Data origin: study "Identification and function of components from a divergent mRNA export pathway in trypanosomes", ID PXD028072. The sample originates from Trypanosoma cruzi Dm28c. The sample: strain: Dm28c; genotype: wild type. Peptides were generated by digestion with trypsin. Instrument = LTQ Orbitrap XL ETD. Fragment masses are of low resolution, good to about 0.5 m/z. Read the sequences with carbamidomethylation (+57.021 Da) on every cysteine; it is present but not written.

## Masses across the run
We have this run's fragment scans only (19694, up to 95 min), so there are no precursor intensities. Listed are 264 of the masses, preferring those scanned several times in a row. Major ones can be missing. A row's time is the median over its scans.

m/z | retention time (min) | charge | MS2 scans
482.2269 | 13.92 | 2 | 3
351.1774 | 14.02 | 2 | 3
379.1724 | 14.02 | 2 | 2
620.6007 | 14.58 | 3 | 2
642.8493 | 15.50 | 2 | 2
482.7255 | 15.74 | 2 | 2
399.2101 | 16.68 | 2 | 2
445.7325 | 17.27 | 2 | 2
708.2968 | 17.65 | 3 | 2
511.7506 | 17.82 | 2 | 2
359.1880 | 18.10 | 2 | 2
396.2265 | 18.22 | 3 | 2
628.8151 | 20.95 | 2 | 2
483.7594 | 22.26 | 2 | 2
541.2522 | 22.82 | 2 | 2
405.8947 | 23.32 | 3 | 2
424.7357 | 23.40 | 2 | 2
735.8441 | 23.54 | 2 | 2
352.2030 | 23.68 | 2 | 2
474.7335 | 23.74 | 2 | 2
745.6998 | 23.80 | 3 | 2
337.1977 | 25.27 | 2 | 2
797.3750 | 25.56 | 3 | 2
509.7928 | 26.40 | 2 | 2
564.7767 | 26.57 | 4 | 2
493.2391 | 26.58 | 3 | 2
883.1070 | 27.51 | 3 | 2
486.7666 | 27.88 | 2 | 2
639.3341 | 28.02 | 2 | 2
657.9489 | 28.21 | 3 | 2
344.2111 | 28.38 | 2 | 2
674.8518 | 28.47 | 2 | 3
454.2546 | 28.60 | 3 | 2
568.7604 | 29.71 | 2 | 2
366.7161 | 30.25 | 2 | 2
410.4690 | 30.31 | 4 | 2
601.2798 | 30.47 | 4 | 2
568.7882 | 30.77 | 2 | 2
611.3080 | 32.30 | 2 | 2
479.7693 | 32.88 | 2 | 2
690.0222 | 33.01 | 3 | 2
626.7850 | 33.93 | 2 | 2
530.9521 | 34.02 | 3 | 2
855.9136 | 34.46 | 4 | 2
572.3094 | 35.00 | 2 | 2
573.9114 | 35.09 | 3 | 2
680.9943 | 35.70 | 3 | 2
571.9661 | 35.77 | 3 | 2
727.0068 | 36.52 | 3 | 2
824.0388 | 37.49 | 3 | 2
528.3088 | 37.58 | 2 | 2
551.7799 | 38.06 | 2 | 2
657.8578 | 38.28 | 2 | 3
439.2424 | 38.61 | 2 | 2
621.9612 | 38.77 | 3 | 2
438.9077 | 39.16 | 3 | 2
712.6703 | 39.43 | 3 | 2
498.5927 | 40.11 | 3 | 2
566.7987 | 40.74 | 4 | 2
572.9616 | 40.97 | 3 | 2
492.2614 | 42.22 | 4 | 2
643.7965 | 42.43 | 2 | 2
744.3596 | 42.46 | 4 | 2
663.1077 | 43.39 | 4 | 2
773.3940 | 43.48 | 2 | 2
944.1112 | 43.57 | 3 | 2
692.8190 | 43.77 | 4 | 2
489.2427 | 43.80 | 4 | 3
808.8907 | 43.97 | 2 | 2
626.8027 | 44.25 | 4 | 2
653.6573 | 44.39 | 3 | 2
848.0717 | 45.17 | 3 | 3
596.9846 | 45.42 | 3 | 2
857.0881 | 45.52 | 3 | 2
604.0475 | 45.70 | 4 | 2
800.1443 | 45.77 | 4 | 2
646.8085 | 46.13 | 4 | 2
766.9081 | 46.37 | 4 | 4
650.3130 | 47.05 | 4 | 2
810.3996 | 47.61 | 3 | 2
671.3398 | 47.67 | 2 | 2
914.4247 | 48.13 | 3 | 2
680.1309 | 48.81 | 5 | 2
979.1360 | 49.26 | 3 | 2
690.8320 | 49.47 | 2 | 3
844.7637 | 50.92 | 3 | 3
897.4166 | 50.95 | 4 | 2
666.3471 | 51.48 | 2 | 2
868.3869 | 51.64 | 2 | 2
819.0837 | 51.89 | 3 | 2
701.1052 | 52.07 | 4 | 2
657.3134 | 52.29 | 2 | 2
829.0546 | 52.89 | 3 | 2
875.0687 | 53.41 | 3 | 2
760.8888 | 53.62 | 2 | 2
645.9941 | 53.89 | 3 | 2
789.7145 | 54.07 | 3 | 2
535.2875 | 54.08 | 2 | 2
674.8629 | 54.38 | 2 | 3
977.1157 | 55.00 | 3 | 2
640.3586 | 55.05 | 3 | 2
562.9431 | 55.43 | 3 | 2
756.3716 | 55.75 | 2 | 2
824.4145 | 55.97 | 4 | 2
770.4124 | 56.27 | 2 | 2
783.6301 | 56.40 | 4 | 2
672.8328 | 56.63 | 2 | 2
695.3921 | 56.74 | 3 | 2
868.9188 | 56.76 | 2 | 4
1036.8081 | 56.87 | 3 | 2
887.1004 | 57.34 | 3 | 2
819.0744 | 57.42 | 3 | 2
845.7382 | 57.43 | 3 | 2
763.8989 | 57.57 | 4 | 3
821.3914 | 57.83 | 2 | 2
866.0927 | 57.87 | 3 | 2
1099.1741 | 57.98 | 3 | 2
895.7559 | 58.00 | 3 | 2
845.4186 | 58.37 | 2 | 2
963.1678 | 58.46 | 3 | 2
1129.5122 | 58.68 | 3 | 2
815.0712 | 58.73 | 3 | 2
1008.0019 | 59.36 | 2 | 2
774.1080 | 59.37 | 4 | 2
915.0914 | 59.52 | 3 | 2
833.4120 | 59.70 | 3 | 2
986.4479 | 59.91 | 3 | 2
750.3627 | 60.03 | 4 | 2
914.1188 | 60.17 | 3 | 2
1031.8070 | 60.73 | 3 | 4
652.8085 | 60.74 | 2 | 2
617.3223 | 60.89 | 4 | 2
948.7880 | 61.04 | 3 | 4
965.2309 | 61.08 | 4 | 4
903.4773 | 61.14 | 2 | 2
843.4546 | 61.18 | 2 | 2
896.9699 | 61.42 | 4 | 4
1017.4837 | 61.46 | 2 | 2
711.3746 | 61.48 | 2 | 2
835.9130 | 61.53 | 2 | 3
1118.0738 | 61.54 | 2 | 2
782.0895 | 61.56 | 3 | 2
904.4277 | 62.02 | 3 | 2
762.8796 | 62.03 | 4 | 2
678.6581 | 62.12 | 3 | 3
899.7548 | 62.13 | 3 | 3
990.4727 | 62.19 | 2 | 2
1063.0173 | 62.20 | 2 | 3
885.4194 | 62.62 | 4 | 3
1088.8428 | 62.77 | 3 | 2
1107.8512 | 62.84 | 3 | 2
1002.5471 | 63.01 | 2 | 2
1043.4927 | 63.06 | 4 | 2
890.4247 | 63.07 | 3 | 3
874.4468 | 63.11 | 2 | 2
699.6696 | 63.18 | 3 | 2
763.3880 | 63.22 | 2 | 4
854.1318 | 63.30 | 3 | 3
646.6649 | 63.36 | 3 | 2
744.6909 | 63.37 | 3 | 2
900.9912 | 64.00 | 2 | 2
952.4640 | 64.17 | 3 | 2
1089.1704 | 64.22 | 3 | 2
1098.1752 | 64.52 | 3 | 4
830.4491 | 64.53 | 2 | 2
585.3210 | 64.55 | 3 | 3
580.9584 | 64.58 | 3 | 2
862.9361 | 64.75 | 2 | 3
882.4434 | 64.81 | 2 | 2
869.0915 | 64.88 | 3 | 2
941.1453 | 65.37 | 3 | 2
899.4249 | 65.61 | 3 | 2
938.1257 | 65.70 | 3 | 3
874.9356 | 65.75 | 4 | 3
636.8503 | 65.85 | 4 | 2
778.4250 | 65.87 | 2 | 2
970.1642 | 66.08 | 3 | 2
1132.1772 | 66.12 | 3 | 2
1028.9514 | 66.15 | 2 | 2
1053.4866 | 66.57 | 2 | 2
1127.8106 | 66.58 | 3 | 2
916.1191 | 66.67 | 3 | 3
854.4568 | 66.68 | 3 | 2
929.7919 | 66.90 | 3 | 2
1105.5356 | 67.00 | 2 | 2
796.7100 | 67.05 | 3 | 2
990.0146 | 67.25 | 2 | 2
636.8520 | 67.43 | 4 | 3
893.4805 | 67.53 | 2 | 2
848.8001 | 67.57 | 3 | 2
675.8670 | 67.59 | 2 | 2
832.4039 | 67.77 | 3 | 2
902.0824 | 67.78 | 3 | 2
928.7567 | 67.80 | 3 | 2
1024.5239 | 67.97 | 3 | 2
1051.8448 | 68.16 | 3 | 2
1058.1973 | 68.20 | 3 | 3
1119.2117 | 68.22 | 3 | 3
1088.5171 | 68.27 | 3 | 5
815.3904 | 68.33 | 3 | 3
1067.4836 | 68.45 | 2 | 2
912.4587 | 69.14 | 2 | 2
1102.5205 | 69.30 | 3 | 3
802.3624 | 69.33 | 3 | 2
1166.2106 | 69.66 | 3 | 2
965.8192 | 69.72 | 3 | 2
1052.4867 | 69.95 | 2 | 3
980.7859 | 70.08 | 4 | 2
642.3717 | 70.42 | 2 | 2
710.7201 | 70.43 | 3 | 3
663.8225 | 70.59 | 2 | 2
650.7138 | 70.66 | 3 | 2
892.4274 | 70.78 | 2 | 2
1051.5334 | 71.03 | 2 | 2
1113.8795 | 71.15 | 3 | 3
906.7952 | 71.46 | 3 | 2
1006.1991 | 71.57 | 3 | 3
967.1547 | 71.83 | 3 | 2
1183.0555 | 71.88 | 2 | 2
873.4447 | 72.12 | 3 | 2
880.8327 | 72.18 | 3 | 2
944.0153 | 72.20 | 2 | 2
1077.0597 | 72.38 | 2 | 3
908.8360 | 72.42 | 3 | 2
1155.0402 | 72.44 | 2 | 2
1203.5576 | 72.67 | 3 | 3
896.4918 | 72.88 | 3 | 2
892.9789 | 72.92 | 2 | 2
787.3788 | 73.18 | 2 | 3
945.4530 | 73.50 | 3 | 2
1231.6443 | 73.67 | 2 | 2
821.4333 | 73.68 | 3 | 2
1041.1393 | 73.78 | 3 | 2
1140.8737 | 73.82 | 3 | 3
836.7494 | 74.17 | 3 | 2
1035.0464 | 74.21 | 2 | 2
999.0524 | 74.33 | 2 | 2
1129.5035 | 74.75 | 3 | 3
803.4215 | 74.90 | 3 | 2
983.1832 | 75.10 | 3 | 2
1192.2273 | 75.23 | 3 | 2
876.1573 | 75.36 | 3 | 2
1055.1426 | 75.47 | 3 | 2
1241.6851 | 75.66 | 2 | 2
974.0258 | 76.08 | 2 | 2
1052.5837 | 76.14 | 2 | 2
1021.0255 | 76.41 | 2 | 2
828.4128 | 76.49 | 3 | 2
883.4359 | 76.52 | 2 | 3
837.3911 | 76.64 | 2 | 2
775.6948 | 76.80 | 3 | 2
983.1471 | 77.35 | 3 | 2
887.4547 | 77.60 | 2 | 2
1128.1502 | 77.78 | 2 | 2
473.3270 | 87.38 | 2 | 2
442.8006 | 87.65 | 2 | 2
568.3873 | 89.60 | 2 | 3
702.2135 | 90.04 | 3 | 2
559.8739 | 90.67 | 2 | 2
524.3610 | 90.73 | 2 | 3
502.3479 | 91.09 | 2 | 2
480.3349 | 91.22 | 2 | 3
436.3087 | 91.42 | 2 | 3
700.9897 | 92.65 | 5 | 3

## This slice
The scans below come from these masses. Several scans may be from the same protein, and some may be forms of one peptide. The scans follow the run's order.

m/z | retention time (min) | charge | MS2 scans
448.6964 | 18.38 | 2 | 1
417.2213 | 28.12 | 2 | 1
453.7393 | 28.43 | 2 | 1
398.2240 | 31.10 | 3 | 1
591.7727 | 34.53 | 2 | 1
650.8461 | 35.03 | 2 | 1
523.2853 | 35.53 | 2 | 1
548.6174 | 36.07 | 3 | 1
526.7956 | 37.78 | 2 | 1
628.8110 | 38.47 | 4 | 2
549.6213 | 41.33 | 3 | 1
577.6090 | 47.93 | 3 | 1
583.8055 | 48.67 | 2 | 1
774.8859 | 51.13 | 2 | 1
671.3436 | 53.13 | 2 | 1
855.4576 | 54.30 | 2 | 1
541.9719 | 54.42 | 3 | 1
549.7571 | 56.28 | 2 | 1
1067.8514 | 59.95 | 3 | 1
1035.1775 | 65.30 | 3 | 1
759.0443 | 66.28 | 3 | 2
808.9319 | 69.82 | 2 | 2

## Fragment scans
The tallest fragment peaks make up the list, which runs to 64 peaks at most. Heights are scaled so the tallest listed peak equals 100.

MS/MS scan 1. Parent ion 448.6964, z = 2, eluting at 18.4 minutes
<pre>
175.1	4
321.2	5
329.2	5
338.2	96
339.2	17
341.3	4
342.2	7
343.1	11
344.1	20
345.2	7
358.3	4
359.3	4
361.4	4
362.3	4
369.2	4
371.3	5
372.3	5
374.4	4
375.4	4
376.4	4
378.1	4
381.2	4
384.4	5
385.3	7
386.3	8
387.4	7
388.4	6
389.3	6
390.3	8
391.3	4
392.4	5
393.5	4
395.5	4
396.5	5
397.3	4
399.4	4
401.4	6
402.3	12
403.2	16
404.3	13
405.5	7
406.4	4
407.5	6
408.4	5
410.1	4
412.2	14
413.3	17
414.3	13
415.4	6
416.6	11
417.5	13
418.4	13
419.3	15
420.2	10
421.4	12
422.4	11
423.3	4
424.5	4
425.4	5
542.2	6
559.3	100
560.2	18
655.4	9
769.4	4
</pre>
What it could be: no peptide assigned

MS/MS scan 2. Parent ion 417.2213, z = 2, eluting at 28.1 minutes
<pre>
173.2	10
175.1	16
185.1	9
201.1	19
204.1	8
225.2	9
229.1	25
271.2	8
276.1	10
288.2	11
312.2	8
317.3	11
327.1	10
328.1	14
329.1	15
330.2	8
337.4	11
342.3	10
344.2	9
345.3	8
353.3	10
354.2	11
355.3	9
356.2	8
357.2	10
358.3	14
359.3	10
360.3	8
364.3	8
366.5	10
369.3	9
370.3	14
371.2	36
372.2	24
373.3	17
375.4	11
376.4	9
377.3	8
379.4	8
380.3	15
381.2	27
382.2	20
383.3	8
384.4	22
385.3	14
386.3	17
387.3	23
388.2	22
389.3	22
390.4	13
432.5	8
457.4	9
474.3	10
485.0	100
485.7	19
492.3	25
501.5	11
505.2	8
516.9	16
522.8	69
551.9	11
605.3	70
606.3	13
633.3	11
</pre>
What it could be: unassigned

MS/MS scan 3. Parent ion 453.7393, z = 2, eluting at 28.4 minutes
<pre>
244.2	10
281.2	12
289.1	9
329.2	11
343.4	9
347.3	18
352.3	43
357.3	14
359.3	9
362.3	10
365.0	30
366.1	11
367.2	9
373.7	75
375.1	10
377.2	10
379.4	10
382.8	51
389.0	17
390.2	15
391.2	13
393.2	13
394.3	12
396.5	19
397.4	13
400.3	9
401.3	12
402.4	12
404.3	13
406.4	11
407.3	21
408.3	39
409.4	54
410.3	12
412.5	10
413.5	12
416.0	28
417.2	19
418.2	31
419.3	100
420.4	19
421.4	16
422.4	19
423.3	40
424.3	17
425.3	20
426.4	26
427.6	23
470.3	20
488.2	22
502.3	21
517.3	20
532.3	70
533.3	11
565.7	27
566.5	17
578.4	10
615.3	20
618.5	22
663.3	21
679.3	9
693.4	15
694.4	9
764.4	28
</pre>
What it could be: {"AATMLGQSK": "99%"}
Source protein: Multifunctional fusion protein (TCDM_09940, V5ANS4)
Explained peaks: 244.2 -> b3, 362.3 -> y3, 375.1 -> b4, 382.8 -> y7++, 418.2 -> y8++, 419.3 -> y4, 420.4 -> y4 13C, 470.3 -> b5-H2O, 488.2 -> b5, 532.3 -> y5, 533.3 -> y5 13C, 663.3 -> y6, 764.4 -> y7

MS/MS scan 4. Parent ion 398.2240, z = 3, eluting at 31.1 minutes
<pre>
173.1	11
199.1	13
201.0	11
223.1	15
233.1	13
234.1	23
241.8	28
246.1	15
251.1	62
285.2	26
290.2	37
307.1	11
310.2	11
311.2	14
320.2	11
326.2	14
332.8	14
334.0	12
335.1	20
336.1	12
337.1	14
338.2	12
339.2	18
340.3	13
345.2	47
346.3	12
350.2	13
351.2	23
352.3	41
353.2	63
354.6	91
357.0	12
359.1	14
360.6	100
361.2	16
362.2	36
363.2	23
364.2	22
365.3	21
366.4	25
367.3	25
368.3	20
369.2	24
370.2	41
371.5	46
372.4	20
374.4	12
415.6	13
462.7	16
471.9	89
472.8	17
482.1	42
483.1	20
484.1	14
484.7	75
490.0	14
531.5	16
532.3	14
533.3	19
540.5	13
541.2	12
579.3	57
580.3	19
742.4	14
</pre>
What it could be: {"LHSIYPHVAR": "99%"}
Source protein: TerD domain-containing protein (TCDM_10420, V5B2Y1)
Explained peaks: 223.1 -> a2, 246.1 -> y2, 251.1 -> b2, 290.2 -> y5++, 310.2 -> a3, 345.2 -> y3, 360.6 -> y9+++, 371.5 -> y6++, 471.9 -> y8++, 482.1 -> y4, 540.5 -> y9++, 579.3 -> y5, 580.3 -> y5 13C, 742.4 -> y6

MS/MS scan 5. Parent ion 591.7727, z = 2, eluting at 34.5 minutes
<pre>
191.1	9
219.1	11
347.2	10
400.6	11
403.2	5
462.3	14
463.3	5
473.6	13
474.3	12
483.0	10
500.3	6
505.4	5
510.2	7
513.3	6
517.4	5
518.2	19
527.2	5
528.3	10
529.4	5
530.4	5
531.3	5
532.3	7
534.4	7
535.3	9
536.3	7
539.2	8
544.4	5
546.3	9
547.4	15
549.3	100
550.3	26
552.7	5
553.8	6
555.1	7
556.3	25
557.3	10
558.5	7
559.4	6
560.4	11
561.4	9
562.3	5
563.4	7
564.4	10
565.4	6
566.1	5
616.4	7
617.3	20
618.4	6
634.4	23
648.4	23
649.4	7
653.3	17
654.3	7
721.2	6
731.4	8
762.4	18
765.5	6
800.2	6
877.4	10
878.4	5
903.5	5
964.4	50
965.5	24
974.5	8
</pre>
What it could be: {"AFSDNVSDATR": "99%"}
Source protein: Protein phosphatase (TCDM_04007, V5BMI3)
Explained peaks: 191.1 -> a2, 219.1 -> b2, 347.2 -> y3, 403.2 -> b4-H2O, 462.3 -> y4, 463.3 -> y4 13C, 483.0 -> y9++, 518.2 -> b5-NH3, 532.3 -> y5-NH3, 535.3 -> b5, 547.4 -> y10-H2O++, 549.3 -> y5, 550.3 -> y5 13C, 556.3 -> y10++, 616.4 -> b6-H2O, 617.3 -> b6-NH3, 618.4 -> b6-NH3 13C, 634.4 -> b6, 648.4 -> y6, 649.4 -> y6 13C, 762.4 -> y7, 877.4 -> y8, 878.4 -> y8 13C, 964.4 -> y9, 965.5 -> y9 13C

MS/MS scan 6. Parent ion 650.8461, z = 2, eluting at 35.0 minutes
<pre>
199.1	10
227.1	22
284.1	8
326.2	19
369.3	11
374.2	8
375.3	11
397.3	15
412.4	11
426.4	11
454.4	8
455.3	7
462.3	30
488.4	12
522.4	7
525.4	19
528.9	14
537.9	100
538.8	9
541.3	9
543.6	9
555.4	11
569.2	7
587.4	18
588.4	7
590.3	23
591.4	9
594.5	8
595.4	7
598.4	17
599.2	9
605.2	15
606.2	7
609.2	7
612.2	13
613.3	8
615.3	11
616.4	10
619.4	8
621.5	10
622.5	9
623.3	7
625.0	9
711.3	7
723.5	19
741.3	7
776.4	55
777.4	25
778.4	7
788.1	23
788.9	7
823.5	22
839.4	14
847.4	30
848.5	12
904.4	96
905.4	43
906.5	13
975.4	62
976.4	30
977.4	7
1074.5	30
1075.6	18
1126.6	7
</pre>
What it could be: {"LIVAGAEGQSAER": "99%"}
Source protein: Uncharacterized protein (TCDM_10686, V5B2B3)
Explained peaks: 199.1 -> a2, 227.1 -> b2, 326.2 -> b3, 369.3 -> a4, 375.3 -> y3, 397.3 -> b4, 426.4 -> a5, 454.4 -> b5, 462.3 -> y4, 488.4 -> y10++, 525.4 -> b6, 537.9 -> y11++, 590.3 -> y5, 591.4 -> y5 13C, 594.5 -> y12++, 711.3 -> b8, 776.4 -> y7, 777.4 -> y7 13C, 839.4 -> b9, 847.4 -> y8, 848.5 -> y8 13C, 904.4 -> y9, 905.4 -> y9 13C, 975.4 -> y10, 976.4 -> y10 13C, 1074.5 -> y11, 1075.6 -> y11 13C, 1126.6 -> b12

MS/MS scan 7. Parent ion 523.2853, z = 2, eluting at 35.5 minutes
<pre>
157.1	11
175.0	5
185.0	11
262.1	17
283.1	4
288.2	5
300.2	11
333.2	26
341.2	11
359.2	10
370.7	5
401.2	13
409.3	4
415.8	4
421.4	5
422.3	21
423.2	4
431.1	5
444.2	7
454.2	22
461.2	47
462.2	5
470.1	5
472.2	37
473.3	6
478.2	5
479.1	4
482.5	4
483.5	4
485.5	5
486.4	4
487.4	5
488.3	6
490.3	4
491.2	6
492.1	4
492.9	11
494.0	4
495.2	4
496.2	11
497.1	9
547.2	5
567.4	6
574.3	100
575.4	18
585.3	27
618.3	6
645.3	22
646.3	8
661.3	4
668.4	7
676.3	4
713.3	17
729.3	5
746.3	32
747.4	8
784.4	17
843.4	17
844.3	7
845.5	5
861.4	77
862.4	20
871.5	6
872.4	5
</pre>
What it could be: {"AIDTALQASR": "99%"}
Source protein: Multifunctional fusion protein (TCDM_09940, V5ANS4)
Explained peaks: 157.1 -> a2, 175.0 -> y1, 185.0 -> b2, 262.1 -> y2, 300.2 -> b3, 333.2 -> y3, 401.2 -> b4, 422.3 -> y8-H2O++, 454.2 -> b5-H2O, 461.2 -> y4, 462.2 -> y4 13C, 472.2 -> b5, 473.3 -> b5 13C, 574.3 -> y5, 575.4 -> y5 13C, 585.3 -> b6, 645.3 -> y6, 646.3 -> y6 13C, 713.3 -> b7, 729.3 -> y7-NH3, 746.3 -> y7, 747.4 -> y7 13C, 784.4 -> b8, 843.4 -> y8-H2O or a9, 861.4 -> y8, 862.4 -> y8 13C, 871.5 -> b9

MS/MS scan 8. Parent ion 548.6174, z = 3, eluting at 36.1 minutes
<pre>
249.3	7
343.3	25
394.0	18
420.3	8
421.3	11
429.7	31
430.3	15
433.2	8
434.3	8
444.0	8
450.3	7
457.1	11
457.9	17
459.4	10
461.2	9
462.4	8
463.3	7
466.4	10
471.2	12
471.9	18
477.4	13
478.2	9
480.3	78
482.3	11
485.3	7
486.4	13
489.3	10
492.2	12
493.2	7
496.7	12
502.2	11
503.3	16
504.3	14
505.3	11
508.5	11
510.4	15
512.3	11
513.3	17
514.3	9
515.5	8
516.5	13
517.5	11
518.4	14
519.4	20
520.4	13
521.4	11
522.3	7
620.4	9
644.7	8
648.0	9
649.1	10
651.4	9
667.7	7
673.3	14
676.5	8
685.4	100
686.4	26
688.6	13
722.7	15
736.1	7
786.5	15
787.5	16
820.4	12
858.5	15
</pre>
What it could be: {"HLATSYNATPELAQK": "90%"}
Source protein: Multifunctional fusion protein (TCDM_09940, V5ANS4)
Explained peaks: 394.0 -> y7++, 429.7 -> b8++ or y8++, 459.4 -> y4, 480.3 -> b9++, 482.3 -> a5, 486.4 -> y9++, 510.4 -> b5, 676.5 -> b13-H2O++, 685.4 -> y6, 686.4 -> y6 13C, 786.5 -> y7, 787.5 -> b7, 858.5 -> b8

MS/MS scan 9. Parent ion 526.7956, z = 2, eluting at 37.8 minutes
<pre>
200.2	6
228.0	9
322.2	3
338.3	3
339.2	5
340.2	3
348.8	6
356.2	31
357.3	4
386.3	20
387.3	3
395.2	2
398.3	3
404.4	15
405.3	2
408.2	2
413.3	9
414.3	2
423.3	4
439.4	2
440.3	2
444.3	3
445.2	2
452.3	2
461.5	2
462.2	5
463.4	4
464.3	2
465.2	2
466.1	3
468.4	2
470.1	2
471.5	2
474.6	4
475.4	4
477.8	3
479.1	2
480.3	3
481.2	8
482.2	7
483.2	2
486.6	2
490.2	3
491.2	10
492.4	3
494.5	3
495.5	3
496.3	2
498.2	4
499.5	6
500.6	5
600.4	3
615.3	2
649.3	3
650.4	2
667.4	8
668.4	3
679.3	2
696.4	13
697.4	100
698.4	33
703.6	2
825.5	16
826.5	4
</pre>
What it could be: {"NLQPTLPNR": "99%"}
Source protein: TerD domain-containing protein (TCDM_10420, V5B2Y1)
Explained peaks: 200.2 -> a2, 228.0 -> b2, 338.3 -> b3-H2O, 339.2 -> b3-NH3, 356.2 -> b3, 357.3 -> b3 13C, 386.3 -> y3, 387.3 -> y3 13C, 404.4 -> y7-H2O++, 413.3 -> y7++, 600.4 -> y5, 649.3 -> b6-H2O, 667.4 -> b6, 668.4 -> b6 13C, 697.4 -> y6, 698.4 -> y6 13C, 825.5 -> y7, 826.5 -> y7 13C

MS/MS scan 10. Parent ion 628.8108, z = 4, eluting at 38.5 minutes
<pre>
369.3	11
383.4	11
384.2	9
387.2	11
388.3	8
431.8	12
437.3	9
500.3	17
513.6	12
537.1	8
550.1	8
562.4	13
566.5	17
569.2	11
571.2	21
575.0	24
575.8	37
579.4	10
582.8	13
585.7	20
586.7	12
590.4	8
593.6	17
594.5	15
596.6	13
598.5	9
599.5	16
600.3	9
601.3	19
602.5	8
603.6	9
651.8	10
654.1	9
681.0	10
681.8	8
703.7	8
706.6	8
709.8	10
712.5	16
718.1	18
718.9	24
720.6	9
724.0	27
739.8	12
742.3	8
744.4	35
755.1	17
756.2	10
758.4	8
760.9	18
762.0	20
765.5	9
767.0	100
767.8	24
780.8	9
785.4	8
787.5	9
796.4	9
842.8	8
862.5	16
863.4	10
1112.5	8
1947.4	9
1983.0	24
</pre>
What it could be: {"TIKENFDHSTQVSYPHQLPDR": "99%"}
Source protein: Multifunctional fusion protein (TCDM_09940, V5ANS4)
Explained peaks: 369.3 -> y3-H2O, 383.4 -> y6++, 387.2 -> y3, 431.8 -> y7++, 500.3 -> y4, 513.6 -> y8++, 537.1 -> b9++, 569.2 -> b5-NH3, 724.0 -> y18+++, 744.4 -> b13++, 765.5 -> y6, 767.0 -> y19+++, 862.5 -> y7, 863.4 -> y7 13C, 1112.5 -> y9

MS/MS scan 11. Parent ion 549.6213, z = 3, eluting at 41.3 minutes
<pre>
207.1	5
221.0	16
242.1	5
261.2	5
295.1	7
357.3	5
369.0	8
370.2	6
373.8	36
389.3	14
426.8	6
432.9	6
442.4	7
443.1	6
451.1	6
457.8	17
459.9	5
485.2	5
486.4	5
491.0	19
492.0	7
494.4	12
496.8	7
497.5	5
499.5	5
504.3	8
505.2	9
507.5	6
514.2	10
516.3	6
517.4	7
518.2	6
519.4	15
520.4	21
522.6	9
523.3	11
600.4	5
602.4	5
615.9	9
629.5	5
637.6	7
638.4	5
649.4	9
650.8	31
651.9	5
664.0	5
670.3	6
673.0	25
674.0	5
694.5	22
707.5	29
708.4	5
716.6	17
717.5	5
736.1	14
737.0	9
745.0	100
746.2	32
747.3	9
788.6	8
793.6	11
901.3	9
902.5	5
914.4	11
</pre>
What it could be: {"ASGSNDKPGSPLFLTR": "99%"}
Source protein: Multifunctional fusion protein (TCDM_09940, V5ANS4)
Explained peaks: 373.8 -> y6++, 389.3 -> y3, 494.4 -> y9++, 514.2 -> b6-H2O, 615.9 -> y11++, 649.4 -> y5, 673.0 -> y12++, 707.5 -> y13-H2O++, 716.6 -> y13++, 736.1 -> y14-H2O++, 745.0 -> y14++, 788.6 -> y15++, 901.3 -> b10, 902.5 -> b10 13C

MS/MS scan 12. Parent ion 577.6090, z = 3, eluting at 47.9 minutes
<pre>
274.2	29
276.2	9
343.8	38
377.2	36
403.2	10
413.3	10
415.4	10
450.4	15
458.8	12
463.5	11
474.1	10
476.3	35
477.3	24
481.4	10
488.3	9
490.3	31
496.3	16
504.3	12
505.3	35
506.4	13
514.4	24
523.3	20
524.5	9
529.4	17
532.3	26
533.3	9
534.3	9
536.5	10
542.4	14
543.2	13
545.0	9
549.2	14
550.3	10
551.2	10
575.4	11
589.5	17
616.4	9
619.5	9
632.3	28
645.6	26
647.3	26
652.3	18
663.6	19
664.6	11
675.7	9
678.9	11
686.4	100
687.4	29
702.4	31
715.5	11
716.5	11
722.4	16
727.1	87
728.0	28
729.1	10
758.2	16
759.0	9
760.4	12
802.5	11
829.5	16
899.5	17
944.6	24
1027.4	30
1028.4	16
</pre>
What it could be: {"ESFWHTEQPLSDVR": "99%"}
Source protein: TerD domain-containing protein (TCDM_10420, V5B2Y1)
Explained peaks: 274.2 -> y2, 343.8 -> y6++, 476.3 -> y4, 523.3 -> b8++ or y9++, 532.3 -> b4-H2O, 533.3 -> b4-H2O 13C, 589.5 -> y5, 686.4 -> y6, 758.2 -> y12++

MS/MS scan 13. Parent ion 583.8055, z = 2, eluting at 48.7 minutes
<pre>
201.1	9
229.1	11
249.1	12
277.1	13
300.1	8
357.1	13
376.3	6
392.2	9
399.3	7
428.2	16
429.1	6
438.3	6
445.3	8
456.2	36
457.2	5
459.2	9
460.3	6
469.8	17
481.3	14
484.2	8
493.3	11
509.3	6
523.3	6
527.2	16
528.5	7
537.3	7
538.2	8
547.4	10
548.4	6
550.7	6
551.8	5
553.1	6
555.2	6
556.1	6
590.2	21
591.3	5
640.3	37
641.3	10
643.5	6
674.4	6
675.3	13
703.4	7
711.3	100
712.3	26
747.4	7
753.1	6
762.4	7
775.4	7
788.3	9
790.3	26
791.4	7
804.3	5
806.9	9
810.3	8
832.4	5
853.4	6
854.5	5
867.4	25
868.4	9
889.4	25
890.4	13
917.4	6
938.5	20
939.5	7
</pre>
What it could be: {"DLAGVAFTGSTK": "99%"}
Source protein: Multifunctional fusion protein (TCDM_09940, V5ANS4)
Explained peaks: 201.1 -> a2, 229.1 -> b2, 300.1 -> b3, 357.1 -> b4, 392.2 -> y4, 428.2 -> a5, 438.3 -> b5-H2O, 456.2 -> b5, 457.2 -> b5 13C, 469.8 -> y10++, 493.3 -> y5, 509.3 -> b6-H2O, 527.2 -> b6, 640.3 -> y6, 641.3 -> y6 13C, 674.4 -> b7, 711.3 -> y7, 712.3 -> y7 13C, 747.4 -> a8, 775.4 -> b8, 810.3 -> y8, 832.4 -> b9, 867.4 -> y9, 868.4 -> y9 13C, 938.5 -> y10, 939.5 -> y10 13C

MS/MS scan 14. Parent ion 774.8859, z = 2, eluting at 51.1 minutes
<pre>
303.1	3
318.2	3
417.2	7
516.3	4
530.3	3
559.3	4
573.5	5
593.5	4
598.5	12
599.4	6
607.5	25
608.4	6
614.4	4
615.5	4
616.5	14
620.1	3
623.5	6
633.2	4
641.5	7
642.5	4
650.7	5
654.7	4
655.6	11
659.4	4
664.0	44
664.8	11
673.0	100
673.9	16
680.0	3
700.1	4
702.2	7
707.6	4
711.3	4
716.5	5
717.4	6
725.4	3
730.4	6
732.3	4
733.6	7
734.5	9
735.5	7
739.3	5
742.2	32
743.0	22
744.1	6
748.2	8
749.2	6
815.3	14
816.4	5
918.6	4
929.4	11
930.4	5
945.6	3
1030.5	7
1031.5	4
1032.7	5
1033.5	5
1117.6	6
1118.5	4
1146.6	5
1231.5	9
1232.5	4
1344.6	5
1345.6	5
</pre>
What it could be: {"VTTRDELNTSNIW": "95%"}
Source protein: Protein phosphatase (TCDM_04007, V5BMI3)
Explained peaks: 318.2 -> y2, 607.5 -> b11-H2O++, 616.5 -> b11++, 664.0 -> b12-H2O++, 673.0 -> b12++, 702.2 -> b6, 815.3 -> b7, 816.4 -> b7 13C, 929.4 -> b8, 930.4 -> b8 13C, 1030.5 -> b9, 1031.5 -> b9 13C, 1117.6 -> b10, 1118.5 -> b10 13C, 1231.5 -> b11, 1232.5 -> b11 13C, 1344.6 -> b12, 1345.6 -> b12 13C

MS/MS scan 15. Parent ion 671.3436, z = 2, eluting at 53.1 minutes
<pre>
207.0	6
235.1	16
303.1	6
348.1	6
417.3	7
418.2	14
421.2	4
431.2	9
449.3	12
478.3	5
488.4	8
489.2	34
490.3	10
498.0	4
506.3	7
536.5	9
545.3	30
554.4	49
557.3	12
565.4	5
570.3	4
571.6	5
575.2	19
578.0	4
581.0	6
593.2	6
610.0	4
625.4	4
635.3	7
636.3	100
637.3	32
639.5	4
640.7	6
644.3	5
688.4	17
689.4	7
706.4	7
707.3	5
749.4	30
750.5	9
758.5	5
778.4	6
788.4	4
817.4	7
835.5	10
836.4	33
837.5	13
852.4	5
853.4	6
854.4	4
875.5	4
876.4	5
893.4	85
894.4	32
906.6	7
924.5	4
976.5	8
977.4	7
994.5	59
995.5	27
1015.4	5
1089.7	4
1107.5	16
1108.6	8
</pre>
What it could be: {"YALTGSIFAQDR": "99%"}
Source protein: Multifunctional fusion protein (TCDM_09940, V5ANS4)
Explained peaks: 207.0 -> a2, 235.1 -> b2, 348.1 -> b3, 418.2 -> y3, 421.2 -> a4, 431.2 -> b4-H2O, 449.3 -> b4, 478.3 -> a5, 488.4 -> b5-H2O, 489.2 -> y4, 490.3 -> y4 13C, 506.3 -> b5, 545.3 -> y10-H2O++, 554.4 -> y10++, 575.2 -> b6-H2O, 593.2 -> b6, 636.3 -> y5, 637.3 -> y5 13C, 688.4 -> b7-H2O, 689.4 -> b7-H2O 13C, 706.4 -> b7, 749.4 -> y6, 750.5 -> y6 13C, 835.5 -> b8-H2O, 836.4 -> y7, 837.5 -> y7 13C, 853.4 -> b8, 875.5 -> y8-H2O, 876.4 -> y8-NH3, 893.4 -> y8, 894.4 -> y8 13C, 906.6 -> b9-H2O, 924.5 -> b9, 976.5 -> y9-H2O, 994.5 -> y9, 995.5 -> y9 13C, 1107.5 -> y10, 1108.6 -> y10 13C

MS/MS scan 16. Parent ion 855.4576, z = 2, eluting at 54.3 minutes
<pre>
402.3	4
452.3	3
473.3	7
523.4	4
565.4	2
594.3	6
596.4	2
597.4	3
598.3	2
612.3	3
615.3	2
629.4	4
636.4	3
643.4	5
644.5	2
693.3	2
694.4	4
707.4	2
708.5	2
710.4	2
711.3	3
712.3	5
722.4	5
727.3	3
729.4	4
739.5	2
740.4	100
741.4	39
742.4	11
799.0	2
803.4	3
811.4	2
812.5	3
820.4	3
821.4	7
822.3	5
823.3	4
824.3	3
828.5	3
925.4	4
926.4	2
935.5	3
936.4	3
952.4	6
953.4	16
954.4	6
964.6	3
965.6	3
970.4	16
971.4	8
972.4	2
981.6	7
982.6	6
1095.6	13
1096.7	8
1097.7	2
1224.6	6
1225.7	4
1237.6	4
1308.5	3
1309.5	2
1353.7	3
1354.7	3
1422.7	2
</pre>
What it could be: {"IGGEEENQLPGLALAAK": "99%"}
Source protein: TerD domain-containing protein (TCDM_10420, V5B2Y1)
Explained peaks: 402.3 -> y4, 473.3 -> y5, 597.4 -> b6-H2O, 615.3 -> b6, 643.4 -> y7, 644.5 -> y7 13C, 711.3 -> b7-H2O, 712.3 -> b7-NH3, 722.4 -> y8-H2O, 729.4 -> b7, 740.4 -> y8, 741.4 -> y8 13C, 952.4 -> b9-H2O, 953.4 -> b9-NH3, 954.4 -> b9-NH3 13C, 964.6 -> y10-NH3, 970.4 -> b9, 971.4 -> b9 13C, 981.6 -> y10, 982.6 -> y10 13C, 1095.6 -> y11, 1096.7 -> y11 13C, 1224.6 -> y12, 1225.7 -> y12 13C, 1237.6 -> b12, 1308.5 -> b13, 1309.5 -> b13 13C, 1353.7 -> y13, 1354.7 -> y13 13C

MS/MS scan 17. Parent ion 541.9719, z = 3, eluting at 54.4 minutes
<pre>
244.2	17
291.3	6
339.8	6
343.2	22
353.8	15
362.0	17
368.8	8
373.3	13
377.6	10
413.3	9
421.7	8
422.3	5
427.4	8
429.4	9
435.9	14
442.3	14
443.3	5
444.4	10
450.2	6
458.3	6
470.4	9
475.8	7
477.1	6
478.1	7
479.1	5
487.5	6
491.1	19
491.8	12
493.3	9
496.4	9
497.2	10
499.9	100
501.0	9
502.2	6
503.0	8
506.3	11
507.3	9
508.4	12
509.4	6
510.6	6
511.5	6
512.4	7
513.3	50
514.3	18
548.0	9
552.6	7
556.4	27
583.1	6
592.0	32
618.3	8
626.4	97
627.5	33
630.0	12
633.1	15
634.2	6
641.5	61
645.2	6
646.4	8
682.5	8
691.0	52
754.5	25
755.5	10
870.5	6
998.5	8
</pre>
What it could be: {"VHGFNAPFQLAVVPK": "99%"}
Source protein: Protein phosphatase (TCDM_04007, V5BMI3)
Explained peaks: 244.2 -> y2, 343.2 -> y3, 377.6 -> y7++, 413.3 -> a4, 435.9 -> b8++, 442.3 -> y4, 443.3 -> y4 13C, 499.9 -> b9++ or y9++, 513.3 -> y5, 514.3 -> y5 13C, 556.4 -> b10++, 592.0 -> b11++, 626.4 -> y6, 627.5 -> y6 13C, 641.5 -> b12++, 691.0 -> b13++, 754.5 -> y7, 755.5 -> y7 13C, 870.5 -> b8, 998.5 -> b9

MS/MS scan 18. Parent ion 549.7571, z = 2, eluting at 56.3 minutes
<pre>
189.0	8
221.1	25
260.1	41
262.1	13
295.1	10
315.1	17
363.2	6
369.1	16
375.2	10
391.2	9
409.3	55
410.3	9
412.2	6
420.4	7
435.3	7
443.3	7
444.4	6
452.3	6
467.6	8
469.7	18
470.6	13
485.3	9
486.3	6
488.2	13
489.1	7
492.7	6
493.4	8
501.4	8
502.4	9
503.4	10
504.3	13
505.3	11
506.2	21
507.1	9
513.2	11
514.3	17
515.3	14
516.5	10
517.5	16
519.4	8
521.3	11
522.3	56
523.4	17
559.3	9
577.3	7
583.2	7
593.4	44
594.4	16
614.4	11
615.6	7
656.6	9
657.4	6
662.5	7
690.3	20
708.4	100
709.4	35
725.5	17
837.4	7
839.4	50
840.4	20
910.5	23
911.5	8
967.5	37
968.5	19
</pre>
What it could be: {"MGAMDALFSR": "99%"}
Source protein: TerD domain-containing protein (TCDM_10420, V5B2Y1)
Explained peaks: 189.0 -> b2, 260.1 -> b3, 262.1 -> y2, 363.2 -> a4, 391.2 -> b4, 409.3 -> y3, 410.3 -> y3 13C, 420.4 -> y7++, 488.2 -> b5-H2O, 504.3 -> y4-H2O, 506.2 -> b5, 507.1 -> b5 13C, 522.3 -> y4, 523.4 -> y4 13C, 559.3 -> b6-H2O, 577.3 -> b6, 593.4 -> y5, 594.4 -> y5 13C, 690.3 -> b7, 708.4 -> y6, 709.4 -> y6 13C, 837.4 -> b8, 839.4 -> y7, 840.4 -> y7 13C, 910.5 -> y8, 911.5 -> y8 13C, 967.5 -> y9, 968.5 -> y9 13C

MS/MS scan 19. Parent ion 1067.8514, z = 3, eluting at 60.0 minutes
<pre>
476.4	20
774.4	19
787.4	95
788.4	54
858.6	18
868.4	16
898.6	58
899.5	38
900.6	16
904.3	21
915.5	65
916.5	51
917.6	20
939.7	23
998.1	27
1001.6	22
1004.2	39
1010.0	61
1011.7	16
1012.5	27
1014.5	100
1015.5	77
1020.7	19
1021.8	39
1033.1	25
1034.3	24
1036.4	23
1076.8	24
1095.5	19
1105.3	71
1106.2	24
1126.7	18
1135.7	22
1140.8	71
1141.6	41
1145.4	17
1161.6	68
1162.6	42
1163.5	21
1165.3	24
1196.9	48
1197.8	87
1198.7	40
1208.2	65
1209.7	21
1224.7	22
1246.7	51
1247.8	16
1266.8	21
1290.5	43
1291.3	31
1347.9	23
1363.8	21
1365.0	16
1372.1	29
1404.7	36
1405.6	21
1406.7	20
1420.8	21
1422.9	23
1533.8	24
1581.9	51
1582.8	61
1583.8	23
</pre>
What it could be: {"SSPSTYSVIAGGGCDKTEGWFVQPTIIESK": "99%"}
Source protein: Multifunctional fusion protein (TCDM_09940, V5ANS4)
Explained peaks: 476.4 -> y4, 787.4 -> y7, 788.4 -> y7 13C, 904.3 -> b9-H2O, 915.5 -> y8, 939.7 -> y16++, 1010.0 -> y28+++, 1014.5 -> y9, 1015.5 -> y9 13C, 1076.8 -> y19++, 1105.3 -> y20++, 1140.8 -> y21++, 1161.6 -> y10, 1162.6 -> y10 13C, 1196.9 -> y22++, 1208.2 -> b23++, 1246.7 -> y23++, 1290.5 -> y24++, 1363.8 -> b26++, 1372.1 -> y25++, 1404.7 -> y12, 1405.6 -> y12 13C, 1533.8 -> y13

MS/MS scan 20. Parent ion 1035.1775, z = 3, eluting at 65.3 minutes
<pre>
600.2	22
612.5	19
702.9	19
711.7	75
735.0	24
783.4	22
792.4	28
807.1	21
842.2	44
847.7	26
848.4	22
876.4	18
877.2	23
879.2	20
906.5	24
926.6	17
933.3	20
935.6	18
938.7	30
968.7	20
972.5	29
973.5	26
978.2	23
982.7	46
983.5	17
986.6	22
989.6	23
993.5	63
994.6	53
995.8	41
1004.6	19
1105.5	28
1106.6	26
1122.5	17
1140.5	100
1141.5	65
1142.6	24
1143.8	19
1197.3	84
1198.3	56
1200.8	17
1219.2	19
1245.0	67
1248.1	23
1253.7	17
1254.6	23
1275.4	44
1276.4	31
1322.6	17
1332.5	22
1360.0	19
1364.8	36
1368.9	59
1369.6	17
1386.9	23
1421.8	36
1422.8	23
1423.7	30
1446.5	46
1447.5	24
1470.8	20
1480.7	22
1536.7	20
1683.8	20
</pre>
What it could be: {"VIGVADGVGGWRDEGVDPALFSNSLMENAK": "99%"}
Source protein: Protein phosphatase (TCDM_04007, V5BMI3)
Explained peaks: 612.5 -> b7, 735.0 -> b15++, 792.4 -> y7, 842.2 -> b17++, 906.5 -> y8, 982.7 -> b20++, 993.5 -> y9, 1122.5 -> y10-H2O, 1140.5 -> y10, 1141.5 -> y10 13C, 1197.3 -> y22++, 1253.7 -> y11, 1275.4 -> y24++, 1322.6 -> b26++, 1386.9 -> b27++, 1421.8 -> y13, 1422.8 -> y13 13C, 1446.5 -> y28++, 1536.7 -> y14

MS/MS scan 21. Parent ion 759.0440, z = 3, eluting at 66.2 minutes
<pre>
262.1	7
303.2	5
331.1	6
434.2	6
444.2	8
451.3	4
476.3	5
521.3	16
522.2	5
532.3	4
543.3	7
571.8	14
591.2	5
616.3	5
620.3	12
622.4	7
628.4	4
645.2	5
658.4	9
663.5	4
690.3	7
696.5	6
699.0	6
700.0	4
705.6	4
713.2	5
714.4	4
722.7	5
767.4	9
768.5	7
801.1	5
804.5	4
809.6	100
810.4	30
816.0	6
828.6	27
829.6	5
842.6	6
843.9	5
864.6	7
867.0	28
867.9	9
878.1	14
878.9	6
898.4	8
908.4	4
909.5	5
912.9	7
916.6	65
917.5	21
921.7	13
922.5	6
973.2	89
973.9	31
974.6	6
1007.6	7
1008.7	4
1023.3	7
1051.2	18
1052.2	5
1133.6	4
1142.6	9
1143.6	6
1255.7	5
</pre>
What it could be: {"SSGVLVDPHQLPFMFVSGDSR": "99%"}
Source protein: TerD domain-containing protein (TCDM_10420, V5B2Y1)
Explained peaks: 262.1 -> y2, 303.2 -> a4, 331.1 -> b4, 434.2 -> y4, 444.2 -> b5, 521.3 -> y5, 522.2 -> y5 13C, 543.3 -> b6, 571.8 -> y10++, 620.3 -> y6, 628.4 -> y11++, 658.4 -> b7, 767.4 -> y7, 809.6 -> y14++, 828.6 -> b15++, 867.0 -> y15++, 878.1 -> b16++, 898.4 -> y8, 916.6 -> y16++, 921.7 -> b17++, 973.2 -> y17++, 1007.6 -> b19++, 1051.2 -> y19++ or b20++, 1133.6 -> b11, 1142.6 -> y10, 1143.6 -> y10 13C, 1255.7 -> y11

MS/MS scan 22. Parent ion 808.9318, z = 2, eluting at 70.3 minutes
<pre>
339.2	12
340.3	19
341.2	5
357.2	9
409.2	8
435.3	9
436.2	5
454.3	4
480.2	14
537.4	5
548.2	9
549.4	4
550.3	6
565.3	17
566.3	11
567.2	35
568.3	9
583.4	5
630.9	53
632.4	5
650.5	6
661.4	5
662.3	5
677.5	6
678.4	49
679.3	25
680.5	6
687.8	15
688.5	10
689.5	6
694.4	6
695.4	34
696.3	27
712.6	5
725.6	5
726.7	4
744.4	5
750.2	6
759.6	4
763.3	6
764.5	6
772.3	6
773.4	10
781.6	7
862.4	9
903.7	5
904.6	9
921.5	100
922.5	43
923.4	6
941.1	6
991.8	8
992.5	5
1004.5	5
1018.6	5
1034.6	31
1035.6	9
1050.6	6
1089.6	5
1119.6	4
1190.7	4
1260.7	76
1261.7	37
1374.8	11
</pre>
What it could be: {"ELNPEIILQSAFDK": "99%"}
Source protein: Protein phosphatase (TCDM_04007, V5BMI3)
Explained peaks: 339.2 -> b3-H2O, 340.3 -> b3-NH3, 357.2 -> b3, 409.2 -> y3, 454.3 -> b4, 480.2 -> y4, 550.3 -> y5-NH3, 565.3 -> b5-H2O, 567.2 -> y5, 568.3 -> y5 13C, 583.4 -> b5, 630.9 -> y11++, 678.4 -> b6-H2O, 687.8 -> y12++, 695.4 -> y6, 696.3 -> b6, 744.4 -> y13++, 904.6 -> b8-H2O or y8-NH3, 921.5 -> y8, 1034.6 -> y9, 1035.6 -> y9 13C, 1050.6 -> b9, 1119.6 -> b10-H2O, 1190.7 -> b11-H2O, 1260.7 -> y11, 1261.7 -> y11 13C, 1374.8 -> y12

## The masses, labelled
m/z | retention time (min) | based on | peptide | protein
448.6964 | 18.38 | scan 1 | unknown | -
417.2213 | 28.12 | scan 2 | unknown | -
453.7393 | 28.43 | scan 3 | AATMLGQSK | Multifunctional fusion protein (V5ANS4)
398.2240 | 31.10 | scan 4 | LHSIYPHVAR | TerD domain-containing protein (V5B2Y1)
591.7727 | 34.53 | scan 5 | AFSDNVSDATR | Protein phosphatase (V5BMI3)
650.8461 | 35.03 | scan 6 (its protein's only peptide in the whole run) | LIVAGAEGQSAER | Uncharacterized protein (V5B2B3) (rests on one peptide)
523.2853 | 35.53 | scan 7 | AIDTALQASR | Multifunctional fusion protein (V5ANS4)
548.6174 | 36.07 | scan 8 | HLATSYNATPELAQK | Multifunctional fusion protein (V5ANS4)
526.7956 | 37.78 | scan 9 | NLQPTLPNR | TerD domain-containing protein (V5B2Y1)
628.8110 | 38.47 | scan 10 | TIKENFDHSTQVSYPHQLPDR | Multifunctional fusion protein (V5ANS4)
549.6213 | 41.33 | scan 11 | ASGSNDKPGSPLFLTR | Multifunctional fusion protein (V5ANS4)
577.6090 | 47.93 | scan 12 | ESFWHTEQPLSDVR | TerD domain-containing protein (V5B2Y1)
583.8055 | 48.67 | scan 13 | DLAGVAFTGSTK | Multifunctional fusion protein (V5ANS4)
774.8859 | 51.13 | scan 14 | VTTRDELNTSNIW | Protein phosphatase (V5BMI3)
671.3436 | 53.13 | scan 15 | YALTGSIFAQDR | Multifunctional fusion protein (V5ANS4)
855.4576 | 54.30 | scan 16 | IGGEEENQLPGLALAAK | TerD domain-containing protein (V5B2Y1)
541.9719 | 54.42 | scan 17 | VHGFNAPFQLAVVPK | Protein phosphatase (V5BMI3)
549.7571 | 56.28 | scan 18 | MGAMDALFSR | TerD domain-containing protein (V5B2Y1)
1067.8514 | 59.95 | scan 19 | SSPSTYSVIAGGGCDKTEGWFVQPTIIESK | Multifunctional fusion protein (V5ANS4)
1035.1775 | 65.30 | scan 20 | VIGVADGVGGWRDEGVDPALFSNSLMENAK | Protein phosphatase (V5BMI3)
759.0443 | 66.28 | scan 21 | SSGVLVDPHQLPFMFVSGDSR | TerD domain-containing protein (V5B2Y1)
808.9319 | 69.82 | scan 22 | ELNPEIILQSAFDK | Protein phosphatase (V5BMI3)

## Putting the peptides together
- Scans 3, 7, 8, 10, 11, 13, 15 and 19: 8 peptides of Multifunctional fusion protein (TCDM_09940, V5ANS4). These scans cover residues 76-100, 131-139, 266-277, 396-425, 467-478, 517-532 and 538-558 of its 561 residues.
- Scans 4, 9, 12, 16, 18 and 21: 6 peptides of TerD domain-containing protein (TCDM_10420, V5B2Y1). These scans cover residues 68-105, 127-136, 304-317, 352-361 and 631-639 of its 810 residues.
- Scans 5, 14, 17, 20 and 22: 5 peptides of Protein phosphatase (TCDM_04007, V5BMI3). These scans cover residues 168-197, 206-219, 274-288, 294-304 and 421-433 of its 433 residues.